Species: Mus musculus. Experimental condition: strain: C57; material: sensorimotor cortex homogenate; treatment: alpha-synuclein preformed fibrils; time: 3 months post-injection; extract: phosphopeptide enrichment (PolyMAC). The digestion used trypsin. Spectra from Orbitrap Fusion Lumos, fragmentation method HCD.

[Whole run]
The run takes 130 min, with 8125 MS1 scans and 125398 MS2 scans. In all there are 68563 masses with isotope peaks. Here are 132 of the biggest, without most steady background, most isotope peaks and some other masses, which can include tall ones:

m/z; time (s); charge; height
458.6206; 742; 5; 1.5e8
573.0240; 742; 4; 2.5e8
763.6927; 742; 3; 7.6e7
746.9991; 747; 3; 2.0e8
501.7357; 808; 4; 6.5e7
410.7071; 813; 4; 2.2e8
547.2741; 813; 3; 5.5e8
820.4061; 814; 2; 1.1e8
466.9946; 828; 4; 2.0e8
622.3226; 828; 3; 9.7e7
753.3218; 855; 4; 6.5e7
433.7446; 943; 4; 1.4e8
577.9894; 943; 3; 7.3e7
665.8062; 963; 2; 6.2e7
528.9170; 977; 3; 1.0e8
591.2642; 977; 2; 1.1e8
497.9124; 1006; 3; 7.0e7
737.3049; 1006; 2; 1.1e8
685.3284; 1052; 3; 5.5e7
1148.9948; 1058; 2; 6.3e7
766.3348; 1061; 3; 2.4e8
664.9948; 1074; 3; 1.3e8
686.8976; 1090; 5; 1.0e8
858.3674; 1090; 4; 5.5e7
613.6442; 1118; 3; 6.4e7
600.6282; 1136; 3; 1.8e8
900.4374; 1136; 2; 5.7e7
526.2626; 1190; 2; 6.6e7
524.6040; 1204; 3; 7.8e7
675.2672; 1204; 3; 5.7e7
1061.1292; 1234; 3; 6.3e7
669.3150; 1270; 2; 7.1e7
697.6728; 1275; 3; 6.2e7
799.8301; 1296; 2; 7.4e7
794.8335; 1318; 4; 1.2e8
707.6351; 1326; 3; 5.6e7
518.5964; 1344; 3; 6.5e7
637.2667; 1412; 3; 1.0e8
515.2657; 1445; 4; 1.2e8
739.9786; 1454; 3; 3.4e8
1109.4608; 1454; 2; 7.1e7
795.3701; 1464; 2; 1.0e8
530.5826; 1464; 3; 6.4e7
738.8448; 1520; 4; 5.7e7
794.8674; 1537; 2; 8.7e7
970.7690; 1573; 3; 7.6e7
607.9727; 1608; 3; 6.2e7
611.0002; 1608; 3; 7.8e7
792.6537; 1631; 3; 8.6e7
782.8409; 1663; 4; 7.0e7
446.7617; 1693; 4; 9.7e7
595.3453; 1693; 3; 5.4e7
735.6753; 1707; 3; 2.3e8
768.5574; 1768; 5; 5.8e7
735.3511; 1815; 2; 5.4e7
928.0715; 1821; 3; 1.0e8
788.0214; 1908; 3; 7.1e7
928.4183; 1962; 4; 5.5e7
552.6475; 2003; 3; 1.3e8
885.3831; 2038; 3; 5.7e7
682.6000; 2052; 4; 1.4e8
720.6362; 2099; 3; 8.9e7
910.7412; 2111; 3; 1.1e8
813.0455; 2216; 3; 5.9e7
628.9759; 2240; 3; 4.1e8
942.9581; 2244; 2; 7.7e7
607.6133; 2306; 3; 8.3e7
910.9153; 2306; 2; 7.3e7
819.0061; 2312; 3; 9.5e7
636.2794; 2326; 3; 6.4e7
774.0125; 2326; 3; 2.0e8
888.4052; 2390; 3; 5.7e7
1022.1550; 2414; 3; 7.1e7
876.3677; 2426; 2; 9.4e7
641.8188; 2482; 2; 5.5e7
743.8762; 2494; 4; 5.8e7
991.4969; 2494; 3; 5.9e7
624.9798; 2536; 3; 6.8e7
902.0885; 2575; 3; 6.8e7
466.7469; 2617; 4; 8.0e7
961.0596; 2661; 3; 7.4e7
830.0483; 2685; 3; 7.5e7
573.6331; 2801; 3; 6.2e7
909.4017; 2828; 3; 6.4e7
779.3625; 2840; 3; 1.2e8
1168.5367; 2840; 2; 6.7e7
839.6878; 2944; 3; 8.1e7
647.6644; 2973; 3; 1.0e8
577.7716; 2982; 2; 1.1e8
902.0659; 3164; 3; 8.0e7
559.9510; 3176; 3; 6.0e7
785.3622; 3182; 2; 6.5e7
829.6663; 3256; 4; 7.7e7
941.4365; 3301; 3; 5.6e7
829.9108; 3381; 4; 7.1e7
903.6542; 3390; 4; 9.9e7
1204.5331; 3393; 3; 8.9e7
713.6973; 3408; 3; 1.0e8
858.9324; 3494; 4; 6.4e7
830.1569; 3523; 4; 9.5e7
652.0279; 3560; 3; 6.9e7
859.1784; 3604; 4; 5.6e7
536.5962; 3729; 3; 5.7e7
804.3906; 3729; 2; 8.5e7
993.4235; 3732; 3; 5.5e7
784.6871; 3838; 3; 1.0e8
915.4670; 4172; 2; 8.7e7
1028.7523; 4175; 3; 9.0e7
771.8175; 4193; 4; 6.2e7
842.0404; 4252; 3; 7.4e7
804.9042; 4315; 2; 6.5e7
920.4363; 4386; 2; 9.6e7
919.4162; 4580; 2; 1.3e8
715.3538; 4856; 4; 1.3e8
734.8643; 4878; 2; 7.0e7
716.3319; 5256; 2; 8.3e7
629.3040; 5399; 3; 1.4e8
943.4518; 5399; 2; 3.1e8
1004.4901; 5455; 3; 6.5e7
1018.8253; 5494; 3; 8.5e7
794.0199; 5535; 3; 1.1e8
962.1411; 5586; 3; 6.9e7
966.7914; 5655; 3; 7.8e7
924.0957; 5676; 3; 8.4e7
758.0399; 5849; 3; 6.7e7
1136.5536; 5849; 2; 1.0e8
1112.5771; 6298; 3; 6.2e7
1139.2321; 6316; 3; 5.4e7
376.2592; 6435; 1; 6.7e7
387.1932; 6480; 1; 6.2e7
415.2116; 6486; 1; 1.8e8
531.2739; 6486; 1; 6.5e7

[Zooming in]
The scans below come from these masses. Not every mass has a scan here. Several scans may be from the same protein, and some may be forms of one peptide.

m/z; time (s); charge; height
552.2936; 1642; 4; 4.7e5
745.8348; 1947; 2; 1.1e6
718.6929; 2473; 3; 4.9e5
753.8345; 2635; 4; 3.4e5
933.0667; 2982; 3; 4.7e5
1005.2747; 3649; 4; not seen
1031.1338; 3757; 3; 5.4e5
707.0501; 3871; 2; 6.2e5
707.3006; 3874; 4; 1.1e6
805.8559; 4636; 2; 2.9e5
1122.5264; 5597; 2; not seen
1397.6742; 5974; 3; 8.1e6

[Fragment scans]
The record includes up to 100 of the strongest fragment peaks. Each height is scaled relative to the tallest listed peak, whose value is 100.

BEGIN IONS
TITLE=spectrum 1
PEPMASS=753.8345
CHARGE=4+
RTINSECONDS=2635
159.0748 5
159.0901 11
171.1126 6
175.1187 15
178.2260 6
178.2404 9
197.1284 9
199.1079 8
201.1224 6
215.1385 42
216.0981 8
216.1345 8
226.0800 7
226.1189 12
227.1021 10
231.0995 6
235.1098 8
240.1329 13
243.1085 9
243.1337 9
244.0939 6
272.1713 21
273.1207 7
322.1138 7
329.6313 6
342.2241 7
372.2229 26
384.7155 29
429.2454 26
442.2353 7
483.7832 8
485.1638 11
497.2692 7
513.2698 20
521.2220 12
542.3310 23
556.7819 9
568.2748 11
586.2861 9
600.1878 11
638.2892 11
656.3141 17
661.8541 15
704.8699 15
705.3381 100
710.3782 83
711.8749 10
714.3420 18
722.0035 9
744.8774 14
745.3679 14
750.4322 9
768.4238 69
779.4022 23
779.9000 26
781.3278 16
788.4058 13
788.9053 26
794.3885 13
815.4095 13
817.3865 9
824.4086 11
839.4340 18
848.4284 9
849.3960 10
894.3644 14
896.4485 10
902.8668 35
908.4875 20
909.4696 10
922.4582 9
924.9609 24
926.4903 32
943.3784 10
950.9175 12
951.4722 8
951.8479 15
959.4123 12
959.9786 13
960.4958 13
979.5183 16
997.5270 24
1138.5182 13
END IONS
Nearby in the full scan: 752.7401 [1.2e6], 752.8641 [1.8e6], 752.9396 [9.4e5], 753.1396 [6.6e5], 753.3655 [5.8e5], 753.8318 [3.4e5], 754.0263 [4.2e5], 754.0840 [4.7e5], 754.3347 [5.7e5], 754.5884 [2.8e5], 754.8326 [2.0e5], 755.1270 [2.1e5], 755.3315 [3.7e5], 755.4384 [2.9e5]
Proposed peptides:
1. SKDKWS[Phospho]TDQEDGSDQDLAGTPELGPQK [doubtful]
2. SKDKWSTDQEDGS[Phospho]DQDLAGTPELGPQK [doubtful]
3. SKDKWST[Phospho]DQEDGSDQDLAGTPELGPQK [doubtful]
4. S[Phospho]KDKWSTDQEDGSDQDLAGTPELGPQK [doubtful]
The peaks do not settle the modification site.
Source protein: Protein cordon-bleu (Cobl, Q5NBX1)
Peaks accounted for (top candidate): imm W at 159.0901; b2-NH3+ at 199.1079; b2+ at 216.1345; y3+ at 372.2229; y7++ at 384.7155; y4+ at 429.2454; b4-NH3+ at 442.2353; y5+ at 542.3310; y7+ at 768.4238; b21+++ at 781.3278; b7-H3PO4+ at 815.4095; b16-H3PO4++ at 902.8668; y9-H2O+ at 908.4875; y9-NH3+ at 909.4696; y9+ at 926.4903; b16++ at 951.8479; b17-H3PO4++ at 959.4123; y10-H2O+ at 979.5183; y10+ at 997.5270

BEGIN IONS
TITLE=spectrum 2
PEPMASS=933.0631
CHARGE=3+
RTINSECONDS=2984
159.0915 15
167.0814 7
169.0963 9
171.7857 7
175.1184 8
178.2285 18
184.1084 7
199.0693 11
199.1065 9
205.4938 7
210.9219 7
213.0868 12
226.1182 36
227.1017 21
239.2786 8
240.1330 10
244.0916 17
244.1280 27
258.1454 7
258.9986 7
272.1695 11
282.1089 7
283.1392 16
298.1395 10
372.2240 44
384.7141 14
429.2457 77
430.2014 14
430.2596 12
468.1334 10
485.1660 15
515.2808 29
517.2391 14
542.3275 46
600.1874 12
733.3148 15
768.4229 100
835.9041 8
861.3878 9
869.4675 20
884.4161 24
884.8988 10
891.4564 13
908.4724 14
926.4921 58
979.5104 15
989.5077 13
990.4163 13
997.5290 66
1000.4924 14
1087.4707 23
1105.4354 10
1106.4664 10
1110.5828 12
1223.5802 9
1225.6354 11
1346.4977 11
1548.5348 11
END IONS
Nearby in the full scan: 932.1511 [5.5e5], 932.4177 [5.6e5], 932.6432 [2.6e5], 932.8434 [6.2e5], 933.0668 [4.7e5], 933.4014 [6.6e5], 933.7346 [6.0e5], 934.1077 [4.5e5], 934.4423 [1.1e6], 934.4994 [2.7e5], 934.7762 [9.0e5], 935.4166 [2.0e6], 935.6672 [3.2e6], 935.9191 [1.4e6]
Proposed peptides:
1. DKWSTDQEDGS[Phospho]DQDLAGTPELGPQK [confident]
Source protein: Protein cordon-bleu (Cobl, Q5NBX1)
Peaks accounted for: imm W at 159.0915; internal-TP at 199.1065; b2-H2O+ at 226.1182; b2-NH3+ at 227.1017; internal-DQ at 244.0916; b2+ at 244.1280; y2-NH3+ at 258.1454; internal-GPQ at 283.1392; y3+ at 372.2240; y7++ at 384.7141; y4+ at 429.2457; b3+ at 430.2014; b4+ at 517.2391; y5+ at 542.3275; b6+ at 733.3148; y7+ at 768.4229; y8+ at 869.4675; y9-H2O+ at 908.4724; y9+ at 926.4921; y10-H2O+ at 979.5104; b8+ at 990.4163; y10+ at 997.5290; b9+ at 1105.4354; y12+ at 1225.6354; b12-H3PO4+ at 1346.4977

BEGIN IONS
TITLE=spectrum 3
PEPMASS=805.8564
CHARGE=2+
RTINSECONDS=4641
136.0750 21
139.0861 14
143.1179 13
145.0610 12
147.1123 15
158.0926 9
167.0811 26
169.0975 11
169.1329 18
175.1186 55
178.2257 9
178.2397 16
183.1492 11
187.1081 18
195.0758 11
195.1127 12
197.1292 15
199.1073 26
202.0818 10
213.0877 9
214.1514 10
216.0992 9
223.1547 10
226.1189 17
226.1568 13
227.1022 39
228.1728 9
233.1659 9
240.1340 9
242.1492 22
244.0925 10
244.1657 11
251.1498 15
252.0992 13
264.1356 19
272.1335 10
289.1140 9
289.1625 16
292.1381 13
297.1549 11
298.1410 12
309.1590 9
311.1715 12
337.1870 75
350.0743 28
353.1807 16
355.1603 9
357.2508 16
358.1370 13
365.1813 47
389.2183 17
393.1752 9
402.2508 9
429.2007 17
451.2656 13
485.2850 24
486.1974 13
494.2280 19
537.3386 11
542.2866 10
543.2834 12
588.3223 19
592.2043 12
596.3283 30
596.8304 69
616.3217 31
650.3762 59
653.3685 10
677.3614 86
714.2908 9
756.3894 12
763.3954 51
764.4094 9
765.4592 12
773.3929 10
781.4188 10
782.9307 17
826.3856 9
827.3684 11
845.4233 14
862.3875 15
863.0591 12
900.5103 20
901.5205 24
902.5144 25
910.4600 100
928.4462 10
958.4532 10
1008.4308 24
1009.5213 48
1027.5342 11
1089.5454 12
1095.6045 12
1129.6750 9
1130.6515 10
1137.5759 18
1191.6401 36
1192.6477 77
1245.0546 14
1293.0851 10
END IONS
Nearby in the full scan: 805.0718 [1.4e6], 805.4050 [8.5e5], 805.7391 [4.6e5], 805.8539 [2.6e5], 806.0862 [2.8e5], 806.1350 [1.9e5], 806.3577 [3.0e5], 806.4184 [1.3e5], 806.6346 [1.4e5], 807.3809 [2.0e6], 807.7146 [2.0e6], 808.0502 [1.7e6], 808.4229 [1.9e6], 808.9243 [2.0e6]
Proposed peptides:
1. SGGSSQVFFMT[Phospho]LNR [confident]
Source protein: Traf2 and NCK-interacting protein kinase (Tnik, P83510)
Peaks accounted for: b2+ at 145.0610; y1-NH3+ at 158.0926; y1+ at 175.1186; b3+ at 202.0818; y2-NH3+ at 272.1335; b4+ at 289.1140; y2+ at 289.1625; b5-H2O+ at 358.1370; y3+ at 402.2508; y4-H3PO4+ at 485.2850; b6-H2O+ at 486.1974; y5-H3PO4+ at 616.3217; y5+ at 714.2908; y6-H3PO4+ at 763.3954; y7-H3PO4+ at 910.4600; y7+ at 1008.4308; y8-H3PO4+ at 1009.5213; y9-H3PO4+ at 1137.5759

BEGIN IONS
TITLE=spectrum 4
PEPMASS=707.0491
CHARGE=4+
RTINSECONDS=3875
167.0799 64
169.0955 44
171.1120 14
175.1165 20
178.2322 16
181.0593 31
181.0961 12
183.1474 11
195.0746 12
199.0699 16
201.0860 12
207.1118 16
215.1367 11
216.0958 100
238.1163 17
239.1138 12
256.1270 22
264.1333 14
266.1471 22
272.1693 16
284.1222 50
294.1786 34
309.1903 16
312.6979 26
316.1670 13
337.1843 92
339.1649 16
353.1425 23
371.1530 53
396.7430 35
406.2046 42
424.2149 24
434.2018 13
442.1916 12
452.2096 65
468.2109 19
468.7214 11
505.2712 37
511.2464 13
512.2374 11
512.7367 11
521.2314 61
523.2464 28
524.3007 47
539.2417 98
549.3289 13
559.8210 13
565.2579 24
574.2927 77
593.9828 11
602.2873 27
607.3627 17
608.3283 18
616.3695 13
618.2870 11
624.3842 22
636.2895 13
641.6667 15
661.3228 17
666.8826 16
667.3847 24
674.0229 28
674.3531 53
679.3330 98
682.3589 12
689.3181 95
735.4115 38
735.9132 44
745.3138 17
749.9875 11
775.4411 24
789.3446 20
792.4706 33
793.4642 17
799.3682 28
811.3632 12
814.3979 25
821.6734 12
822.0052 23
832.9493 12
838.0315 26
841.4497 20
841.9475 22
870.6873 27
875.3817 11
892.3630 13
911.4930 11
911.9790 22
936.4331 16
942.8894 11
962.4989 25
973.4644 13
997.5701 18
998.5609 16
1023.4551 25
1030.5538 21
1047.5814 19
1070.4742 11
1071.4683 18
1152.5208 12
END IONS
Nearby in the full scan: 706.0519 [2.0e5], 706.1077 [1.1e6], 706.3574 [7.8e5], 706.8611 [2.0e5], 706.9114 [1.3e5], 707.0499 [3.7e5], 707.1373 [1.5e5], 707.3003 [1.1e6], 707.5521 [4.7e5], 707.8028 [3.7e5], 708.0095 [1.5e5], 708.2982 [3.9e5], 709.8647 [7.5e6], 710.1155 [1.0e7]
Proposed peptides:
1. SQFSESESRS[Phospho]PLEEESHSTWMFK [tentative]
2. SQFS[Phospho]ESESRSPLEEESHSTWMFK [doubtful]
3. SQFSES[Phospho]ESRSPLEEESHSTWMFK [doubtful]
4. SQFSESES[Phospho]RSPLEEESHSTWMFK [doubtful]
The peaks do not settle the modification site.
Source protein: RIKEN cDNA 2900026A02 gene (2900026A02Rik, A0A1B0GR85)
Peaks accounted for (top candidate): b2-NH3+ at 199.0699; b2+ at 216.0958; y2+ at 294.1786; y7++ at 468.7214; y8++ at 512.2374; y8++ M+1 at 512.7367; y6+ at 799.3682; y20+++ at 821.6734; y20+++ M+1 at 822.0052; y21+++ at 870.6873; y7+ at 936.4331; y8+ at 1023.4551; y17-H2O++ at 1071.4683; y9+ at 1152.5208

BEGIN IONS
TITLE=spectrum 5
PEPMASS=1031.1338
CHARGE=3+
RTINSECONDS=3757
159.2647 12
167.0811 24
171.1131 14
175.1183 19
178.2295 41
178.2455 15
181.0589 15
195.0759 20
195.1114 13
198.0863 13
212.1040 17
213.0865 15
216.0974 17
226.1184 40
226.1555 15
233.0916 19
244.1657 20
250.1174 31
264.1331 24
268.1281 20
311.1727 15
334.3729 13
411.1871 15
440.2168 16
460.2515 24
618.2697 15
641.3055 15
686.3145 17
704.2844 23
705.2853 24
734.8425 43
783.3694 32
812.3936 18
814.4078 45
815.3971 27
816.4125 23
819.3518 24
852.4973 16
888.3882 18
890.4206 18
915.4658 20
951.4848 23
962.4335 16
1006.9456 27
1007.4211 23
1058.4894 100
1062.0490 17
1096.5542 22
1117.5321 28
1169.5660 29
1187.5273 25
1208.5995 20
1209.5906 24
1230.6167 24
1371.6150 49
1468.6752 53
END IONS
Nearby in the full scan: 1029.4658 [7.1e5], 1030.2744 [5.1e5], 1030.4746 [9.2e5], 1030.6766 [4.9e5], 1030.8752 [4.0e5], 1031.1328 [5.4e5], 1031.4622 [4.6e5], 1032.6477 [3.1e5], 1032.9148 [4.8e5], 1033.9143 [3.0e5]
Proposed peptides:
1. KTPQSLEMMAIES[Phospho]PPPSEPAAAEC[Carbamidomethyl]QSPK [fairly confident]
Source protein: Caskin-1 (Caskin1, Q6P9K8)
Peaks accounted for: y2-H2O+ at 226.1555; y2+ at 244.1657; internal-PAAA at 311.1727; internal-PPSE at 411.1871; internal-PAAAE at 440.2168; y13++ at 686.3145; y14++ at 734.8425; y15++ at 783.3694; y7+ at 819.3518; y8+ at 890.4206; b8+ at 915.4658; y10+ at 1058.4894; b10+ at 1117.5321; y11+ at 1187.5273; b11+ at 1230.6167; y13+ at 1371.6150; y14+ at 1468.6752

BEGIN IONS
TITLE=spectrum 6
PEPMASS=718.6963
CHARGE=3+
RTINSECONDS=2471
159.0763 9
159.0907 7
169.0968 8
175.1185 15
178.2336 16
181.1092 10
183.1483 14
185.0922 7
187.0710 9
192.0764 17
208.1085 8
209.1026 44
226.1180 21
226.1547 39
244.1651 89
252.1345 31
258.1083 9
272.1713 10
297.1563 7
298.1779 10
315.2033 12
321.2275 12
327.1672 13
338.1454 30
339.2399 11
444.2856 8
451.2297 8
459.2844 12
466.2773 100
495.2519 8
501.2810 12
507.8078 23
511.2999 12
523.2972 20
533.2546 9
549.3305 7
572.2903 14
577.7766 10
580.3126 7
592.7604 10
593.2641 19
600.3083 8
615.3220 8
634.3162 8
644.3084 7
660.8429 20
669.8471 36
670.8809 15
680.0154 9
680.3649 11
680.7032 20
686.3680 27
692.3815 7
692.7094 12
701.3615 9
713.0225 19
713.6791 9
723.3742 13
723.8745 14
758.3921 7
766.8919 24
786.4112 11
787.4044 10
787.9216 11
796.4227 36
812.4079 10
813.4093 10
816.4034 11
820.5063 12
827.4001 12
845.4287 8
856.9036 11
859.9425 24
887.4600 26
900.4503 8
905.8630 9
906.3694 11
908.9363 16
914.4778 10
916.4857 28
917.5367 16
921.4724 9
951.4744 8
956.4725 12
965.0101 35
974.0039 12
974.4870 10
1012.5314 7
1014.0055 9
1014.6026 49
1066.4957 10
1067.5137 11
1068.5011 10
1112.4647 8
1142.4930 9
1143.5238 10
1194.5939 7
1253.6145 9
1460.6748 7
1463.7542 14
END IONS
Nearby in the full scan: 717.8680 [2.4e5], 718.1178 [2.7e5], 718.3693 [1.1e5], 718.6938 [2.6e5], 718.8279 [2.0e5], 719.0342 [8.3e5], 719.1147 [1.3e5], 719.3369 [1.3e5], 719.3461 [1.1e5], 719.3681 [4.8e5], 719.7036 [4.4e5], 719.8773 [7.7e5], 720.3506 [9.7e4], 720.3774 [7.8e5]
Proposed peptides:
1. AHELKEHN[Deamidated]GHITGIDWAPK [fairly confident]
Source protein: Actin-related protein 2/3 complex subunit 1A (Arpc1a, Q9R0Q6)
Peaks accounted for: imm W at 159.0907; a2+ at 181.1092; b2+ at 209.1026; b4++ at 226.1180; y2-H2O+ at 226.1547; y2+ at 244.1651; y3-NH3+ at 298.1779; y3+ at 315.2033; b3+ at 338.1454; b4+ at 451.2297; y4+ at 501.2810; b11++ at 634.3162; parent-NH3+++ at 713.0225; y7+ at 786.4112; b15++ at 827.4001; b7+ at 845.4287; y8+ at 887.4600; y16-NH3++ at 900.4503

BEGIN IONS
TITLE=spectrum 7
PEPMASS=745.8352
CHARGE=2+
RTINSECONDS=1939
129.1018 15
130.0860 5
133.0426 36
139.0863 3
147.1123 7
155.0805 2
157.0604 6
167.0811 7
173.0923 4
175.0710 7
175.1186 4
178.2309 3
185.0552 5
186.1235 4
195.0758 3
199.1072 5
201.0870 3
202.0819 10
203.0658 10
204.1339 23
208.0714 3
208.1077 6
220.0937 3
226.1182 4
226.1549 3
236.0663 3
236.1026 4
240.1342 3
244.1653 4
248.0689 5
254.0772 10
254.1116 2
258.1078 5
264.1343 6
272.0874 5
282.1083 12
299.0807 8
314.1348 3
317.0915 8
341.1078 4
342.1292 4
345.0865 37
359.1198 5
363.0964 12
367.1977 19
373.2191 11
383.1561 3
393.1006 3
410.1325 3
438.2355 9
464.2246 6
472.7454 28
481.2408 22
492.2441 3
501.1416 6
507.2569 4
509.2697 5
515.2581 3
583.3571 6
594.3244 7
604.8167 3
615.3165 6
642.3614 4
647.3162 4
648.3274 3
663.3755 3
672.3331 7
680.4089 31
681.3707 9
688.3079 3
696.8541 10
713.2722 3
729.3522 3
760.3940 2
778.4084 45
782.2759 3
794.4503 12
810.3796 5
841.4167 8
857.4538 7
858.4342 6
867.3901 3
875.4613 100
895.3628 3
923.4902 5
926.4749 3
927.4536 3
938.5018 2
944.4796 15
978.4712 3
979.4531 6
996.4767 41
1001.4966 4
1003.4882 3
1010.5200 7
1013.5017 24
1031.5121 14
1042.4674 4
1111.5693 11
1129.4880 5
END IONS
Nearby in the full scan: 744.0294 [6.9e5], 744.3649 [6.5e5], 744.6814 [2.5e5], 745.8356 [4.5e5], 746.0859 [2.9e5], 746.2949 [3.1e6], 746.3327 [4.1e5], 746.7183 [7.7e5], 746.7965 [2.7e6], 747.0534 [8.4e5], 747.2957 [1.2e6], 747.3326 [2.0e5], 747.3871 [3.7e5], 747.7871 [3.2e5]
Proposed peptides:
1. S[Phospho]DPTSENPPLPTR [fairly confident]
Source protein: Traf2 and NCK-interacting protein kinase (Tnik, P83510)
Peaks accounted for: y1+ at 175.1186; b2-H3PO4+ at 185.0552; b3-H3PO4+ at 282.1083; y3+ at 373.2191; b4-H3PO4+ at 383.1561; y5+ at 583.3571; y11++ at 604.8167; y6-NH3+ at 663.3755; y6+ at 680.4089; b7-H3PO4+ at 713.2722; y7+ at 794.4503; y8+ at 923.4902; y9+ at 1010.5200; y10+ at 1111.5693

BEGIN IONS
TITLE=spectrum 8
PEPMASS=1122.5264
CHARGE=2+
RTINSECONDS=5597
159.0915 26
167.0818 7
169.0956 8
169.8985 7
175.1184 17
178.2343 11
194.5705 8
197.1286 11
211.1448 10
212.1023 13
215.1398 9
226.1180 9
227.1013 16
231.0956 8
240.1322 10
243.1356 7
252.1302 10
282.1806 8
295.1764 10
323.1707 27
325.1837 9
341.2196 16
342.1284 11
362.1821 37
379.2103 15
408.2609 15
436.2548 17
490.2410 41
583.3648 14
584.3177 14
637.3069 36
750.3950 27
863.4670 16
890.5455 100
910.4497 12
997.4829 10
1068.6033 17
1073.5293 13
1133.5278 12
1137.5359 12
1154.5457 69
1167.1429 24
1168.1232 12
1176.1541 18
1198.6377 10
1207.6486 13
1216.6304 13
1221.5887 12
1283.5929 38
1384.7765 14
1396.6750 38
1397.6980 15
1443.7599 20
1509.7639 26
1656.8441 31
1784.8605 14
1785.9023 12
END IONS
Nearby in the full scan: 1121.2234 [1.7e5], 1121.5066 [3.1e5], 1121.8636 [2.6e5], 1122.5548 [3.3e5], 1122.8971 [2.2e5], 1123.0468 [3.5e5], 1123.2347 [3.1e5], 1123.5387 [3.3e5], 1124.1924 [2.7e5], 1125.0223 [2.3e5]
Proposed peptides:
1. [Acetyl]-S[Phospho]LHQFLLEPITC[Carbamidomethyl]HAWNR [fairly confident]
Source protein: Actin-related protein 2/3 complex subunit 1A (Arpc1a, Q9R0Q6)
Peaks accounted for: imm W at 159.0915; y1+ at 175.1184; internal-IT-H2O at 197.1286; internal-PI at 211.1448; internal-IT at 215.1398; internal-EP at 227.1013; internal-LE at 243.1356; b3-H3PO4+ at 362.1821; internal-LHQ at 379.2103; b4-H3PO4+ at 490.2410; b5-H3PO4+ at 637.3069; b6-H3PO4+ at 750.3950; b7-H3PO4+ at 863.4670; parent-H3PO4++ at 1073.5293; y9-NH3+ at 1137.5359; y9+ at 1154.5457; y10+ at 1283.5929; y11+ at 1396.6750; y12+ at 1509.7639; y13+ at 1656.8441; y14+ at 1784.8605

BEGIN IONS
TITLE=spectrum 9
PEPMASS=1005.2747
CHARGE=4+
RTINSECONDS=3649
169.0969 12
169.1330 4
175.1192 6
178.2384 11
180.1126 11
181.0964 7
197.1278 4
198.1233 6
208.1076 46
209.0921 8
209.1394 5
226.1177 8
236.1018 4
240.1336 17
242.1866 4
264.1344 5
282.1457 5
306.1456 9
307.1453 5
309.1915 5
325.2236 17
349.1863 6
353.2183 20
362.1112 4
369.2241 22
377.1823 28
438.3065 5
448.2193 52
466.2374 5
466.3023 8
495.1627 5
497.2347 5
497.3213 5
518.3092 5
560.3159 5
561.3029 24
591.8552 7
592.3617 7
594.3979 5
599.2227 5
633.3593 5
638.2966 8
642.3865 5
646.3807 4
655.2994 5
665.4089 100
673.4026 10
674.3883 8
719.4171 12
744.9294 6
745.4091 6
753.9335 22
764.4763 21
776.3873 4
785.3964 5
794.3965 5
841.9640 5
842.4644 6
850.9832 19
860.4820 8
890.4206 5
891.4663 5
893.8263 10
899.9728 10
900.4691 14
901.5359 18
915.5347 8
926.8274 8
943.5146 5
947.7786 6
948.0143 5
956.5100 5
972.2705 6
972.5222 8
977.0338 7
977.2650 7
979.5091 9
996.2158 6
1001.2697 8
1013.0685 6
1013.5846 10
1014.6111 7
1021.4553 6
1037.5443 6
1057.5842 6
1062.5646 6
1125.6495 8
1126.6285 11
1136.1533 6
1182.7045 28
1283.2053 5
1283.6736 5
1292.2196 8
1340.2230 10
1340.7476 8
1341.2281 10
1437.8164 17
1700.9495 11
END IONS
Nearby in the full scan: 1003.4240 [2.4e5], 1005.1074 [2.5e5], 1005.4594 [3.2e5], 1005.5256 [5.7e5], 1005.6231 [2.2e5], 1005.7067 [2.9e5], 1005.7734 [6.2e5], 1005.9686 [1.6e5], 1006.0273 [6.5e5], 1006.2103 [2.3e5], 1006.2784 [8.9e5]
Proposed peptides:
1. QPPAALIKPASS[Phospho]PPSQSASPVKPPS[Phospho]PGTPALHVPAKPPR [tentative]
2. QPPAALIKPASSPPSQSAS[Phospho]PVKPPS[Phospho]PGTPALHVPAKPPR [doubtful]
3. QPPAALIKPAS[Phospho]SPPSQSASPVKPPS[Phospho]PGTPALHVPAKPPR [doubtful]
The peaks do not settle the modification site.
Source protein: Caskin-1 (Caskin1, Q6P9K8), if the peptide is right
Peaks accounted for (top candidate): internal-PA at 169.0969; internal-PV-CO at 169.1330; y1+ at 175.1192; internal-PV at 197.1278; a2+ at 198.1233; b2-H2O+ at 208.1076; b2-NH3+ at 209.0921; b2+ at 226.1177; internal-PAA at 240.1336; internal-IK at 242.1866; internal-PPS-H2O at 264.1344; internal-PPS at 282.1457; b3-NH3+ at 306.1456; internal-PVK at 325.2236; internal-PAAL at 353.2183; internal-S[Phospho]PP at 362.1112; y3+ at 369.2241; b4-NH3+ at 377.1823; b5-NH3+ at 448.2193; internal-PAALI at 466.3023; internal-PPSQS at 497.2347; y4+ at 497.3213; internal-PALHV at 518.3092; b6-H2O+ at 560.3159; b6-NH3+ at 561.3029; y11++ at 591.8552; y11++ M+1 at 592.3617; internal-PAALIK at 594.3979; y12++ at 642.3865; y6+ at 665.4089; b7-H2O+ at 673.4026; b7-NH3+ at 674.3883; y14++ at 719.4171; y15-H3PO4++ at 753.9335; y7+ at 764.4763; y15-NH3++ at 794.3965; y17-H3PO4++ at 850.9832; y17-NH3++ at 891.4663; y17++ at 899.9728; y17++ M+1 at 900.4691; y8+ at 901.5359; b20-H3PO4++ at 948.0143; y9+ at 1014.6111; y11+ at 1182.7045; y25-NH3++ at 1283.6736; y27-H3PO4++ at 1340.2230; y14+ at 1437.8164; y17-H3PO4+ at 1700.9495

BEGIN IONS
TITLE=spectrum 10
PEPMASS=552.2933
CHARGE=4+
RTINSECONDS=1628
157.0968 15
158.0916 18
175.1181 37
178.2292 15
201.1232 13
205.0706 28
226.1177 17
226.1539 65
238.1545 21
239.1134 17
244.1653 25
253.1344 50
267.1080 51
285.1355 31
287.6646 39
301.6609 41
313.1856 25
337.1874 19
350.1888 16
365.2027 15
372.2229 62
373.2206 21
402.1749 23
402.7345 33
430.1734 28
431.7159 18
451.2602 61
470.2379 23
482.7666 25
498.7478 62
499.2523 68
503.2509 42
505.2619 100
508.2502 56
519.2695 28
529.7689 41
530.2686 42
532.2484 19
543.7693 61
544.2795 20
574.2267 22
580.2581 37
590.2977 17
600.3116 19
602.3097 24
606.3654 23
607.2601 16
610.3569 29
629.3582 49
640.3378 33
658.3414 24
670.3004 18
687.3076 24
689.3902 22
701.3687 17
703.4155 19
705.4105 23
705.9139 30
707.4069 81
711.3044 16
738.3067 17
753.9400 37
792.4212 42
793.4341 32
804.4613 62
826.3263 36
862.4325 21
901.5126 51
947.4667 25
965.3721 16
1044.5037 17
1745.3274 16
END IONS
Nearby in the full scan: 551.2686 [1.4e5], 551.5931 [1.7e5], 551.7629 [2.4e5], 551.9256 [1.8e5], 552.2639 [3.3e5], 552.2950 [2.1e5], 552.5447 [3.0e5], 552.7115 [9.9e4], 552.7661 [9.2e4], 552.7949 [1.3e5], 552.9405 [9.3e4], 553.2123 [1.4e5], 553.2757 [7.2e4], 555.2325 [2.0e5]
Proposed peptides:
1. RAHGT[Phospho]PPPVSPKPPPPPTAPK [fairly confident]
Source protein: Caskin-1 (Caskin1, Q6P9K8)
Peaks accounted for: y2-H2O+ at 226.1539; y2+ at 244.1653; b5-H3PO4++ at 253.1344; b6-H3PO4++ at 301.6609; internal-SPK at 313.1856; b7-H3PO4++ at 350.1888; b3+ at 365.2027; y8++ at 402.7345; y9++ at 451.2602; b5-H3PO4+ at 505.2619; b6-H3PO4+ at 602.3097; y6+ at 610.3569; y14++ at 705.4105; y14++ M+1 at 705.9139; y7+ at 707.4069; y15++ at 753.9400; y8+ at 804.4613; y9+ at 901.5126

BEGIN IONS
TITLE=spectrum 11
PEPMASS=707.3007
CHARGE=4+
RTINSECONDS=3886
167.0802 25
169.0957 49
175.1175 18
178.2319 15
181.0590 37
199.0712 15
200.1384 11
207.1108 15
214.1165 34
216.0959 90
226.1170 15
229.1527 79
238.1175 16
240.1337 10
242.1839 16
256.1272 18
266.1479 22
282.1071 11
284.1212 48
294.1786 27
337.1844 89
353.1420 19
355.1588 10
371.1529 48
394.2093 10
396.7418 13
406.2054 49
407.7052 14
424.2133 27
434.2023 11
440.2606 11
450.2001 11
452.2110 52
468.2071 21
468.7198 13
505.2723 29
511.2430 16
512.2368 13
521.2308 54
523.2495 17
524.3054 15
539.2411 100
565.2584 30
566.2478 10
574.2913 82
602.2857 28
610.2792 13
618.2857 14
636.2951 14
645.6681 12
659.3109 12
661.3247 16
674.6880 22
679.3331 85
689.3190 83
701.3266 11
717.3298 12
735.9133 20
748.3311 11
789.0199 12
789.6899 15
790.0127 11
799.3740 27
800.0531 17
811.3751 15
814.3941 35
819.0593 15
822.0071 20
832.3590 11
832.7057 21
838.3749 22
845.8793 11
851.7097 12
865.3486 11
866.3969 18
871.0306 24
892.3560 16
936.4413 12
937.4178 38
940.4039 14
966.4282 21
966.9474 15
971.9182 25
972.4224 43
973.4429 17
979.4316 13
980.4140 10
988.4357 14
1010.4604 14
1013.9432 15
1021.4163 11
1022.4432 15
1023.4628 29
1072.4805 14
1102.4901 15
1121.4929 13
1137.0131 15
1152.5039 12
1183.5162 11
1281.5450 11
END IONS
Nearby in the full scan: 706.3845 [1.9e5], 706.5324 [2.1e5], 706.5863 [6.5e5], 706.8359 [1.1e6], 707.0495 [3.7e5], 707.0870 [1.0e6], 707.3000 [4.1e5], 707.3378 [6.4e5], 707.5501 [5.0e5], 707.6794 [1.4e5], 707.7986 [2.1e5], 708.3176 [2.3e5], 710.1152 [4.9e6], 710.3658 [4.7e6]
Proposed peptides:
1. SQFSESESRS[Phospho]PLEEESHSTWMFK isolated at M+1 [leaning]
2. SQFSESES[Phospho]RSPLEEESHSTWMFK isolated at M+1 [doubtful]
3. SQFSES[Phospho]ESRSPLEEESHSTWMFK isolated at M+1 [doubtful]
The peaks do not settle the modification site.
Source protein: RIKEN cDNA 2900026A02 gene (2900026A02Rik, A0A1B0GR85)
Peaks accounted for (top candidate): b2-NH3+ at 199.0712; b2+ at 216.0959; y2+ at 294.1786; y7++ at 468.7198; y8++ at 512.2368; y6+ at 799.3740; y16-H3PO4++ at 966.9474; y15++ at 972.4224; b9-NH3+ at 1021.4163; y8+ at 1023.4628; y9+ at 1152.5039; y10+ at 1281.5450

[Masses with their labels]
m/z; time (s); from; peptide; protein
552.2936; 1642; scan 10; RAHGT[Phospho]PPPVSPKPPPPPTAPK; Caskin1
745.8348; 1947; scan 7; S[Phospho]DPTSENPPLPTR; Tnik
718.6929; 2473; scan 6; AHELKEHN[Deamidated]GHITGIDWAPK; Arpc1a
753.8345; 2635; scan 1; SKDKWS[Phospho]TDQEDGSDQDLAGTPELGPQK (site uncertain); Cobl
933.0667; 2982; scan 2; DKWSTDQEDGS[Phospho]DQDLAGTPELGPQK; Cobl
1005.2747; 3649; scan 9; QPPAALIKPASS[Phospho]PPSQSASPVKPPS[Phospho]PGTPALHVPAKPPR (uncertain); Caskin1, if the peptide is right
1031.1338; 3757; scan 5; KTPQSLEMMAIES[Phospho]PPPSEPAAAEC[Carbamidomethyl]QSPK; Caskin1
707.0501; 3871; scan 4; SQFSESESRS[Phospho]PLEEESHSTWMFK (site uncertain); RIKEN cDNA 2900026A02 gene (A0A1B0GR85)
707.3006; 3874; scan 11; SQFSESESRS[Phospho]PLEEESHSTWMFK isolated at M+1 (site uncertain); RIKEN cDNA 2900026A02 gene (A0A1B0GR85)
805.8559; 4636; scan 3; SGGSSQVFFMT[Phospho]LNR; Tnik
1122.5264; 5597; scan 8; [Acetyl]-S[Phospho]LHQFLLEPITC[Carbamidomethyl]HAWNR; Arpc1a
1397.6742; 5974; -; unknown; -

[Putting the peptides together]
- Scans 1 and 2: 2 peptides of Protein cordon-bleu (Cobl, Q5NBX1). These scans cover residues 503-529 of its 1337 residues.
- Scans 3 and 7: 2 peptides of Traf2 and NCK-interacting protein kinase (Tnik, P83510). These scans cover residues 611-623 and 1304-1317 of its 1323 residues.
- Scans 5 and 10: 2 peptides of Caskin-1 (Caskin1, Q6P9K8). These scans cover residues 625-652 and 1264-1284 of its 1431 residues. Scan 9 may belong here too.
- Scans 6 and 8: 2 peptides of Actin-related protein 2/3 complex subunit 1A (Arpc1a, Q9R0Q6). These scans cover residues 2-18 and 45-63 of its 370 residues.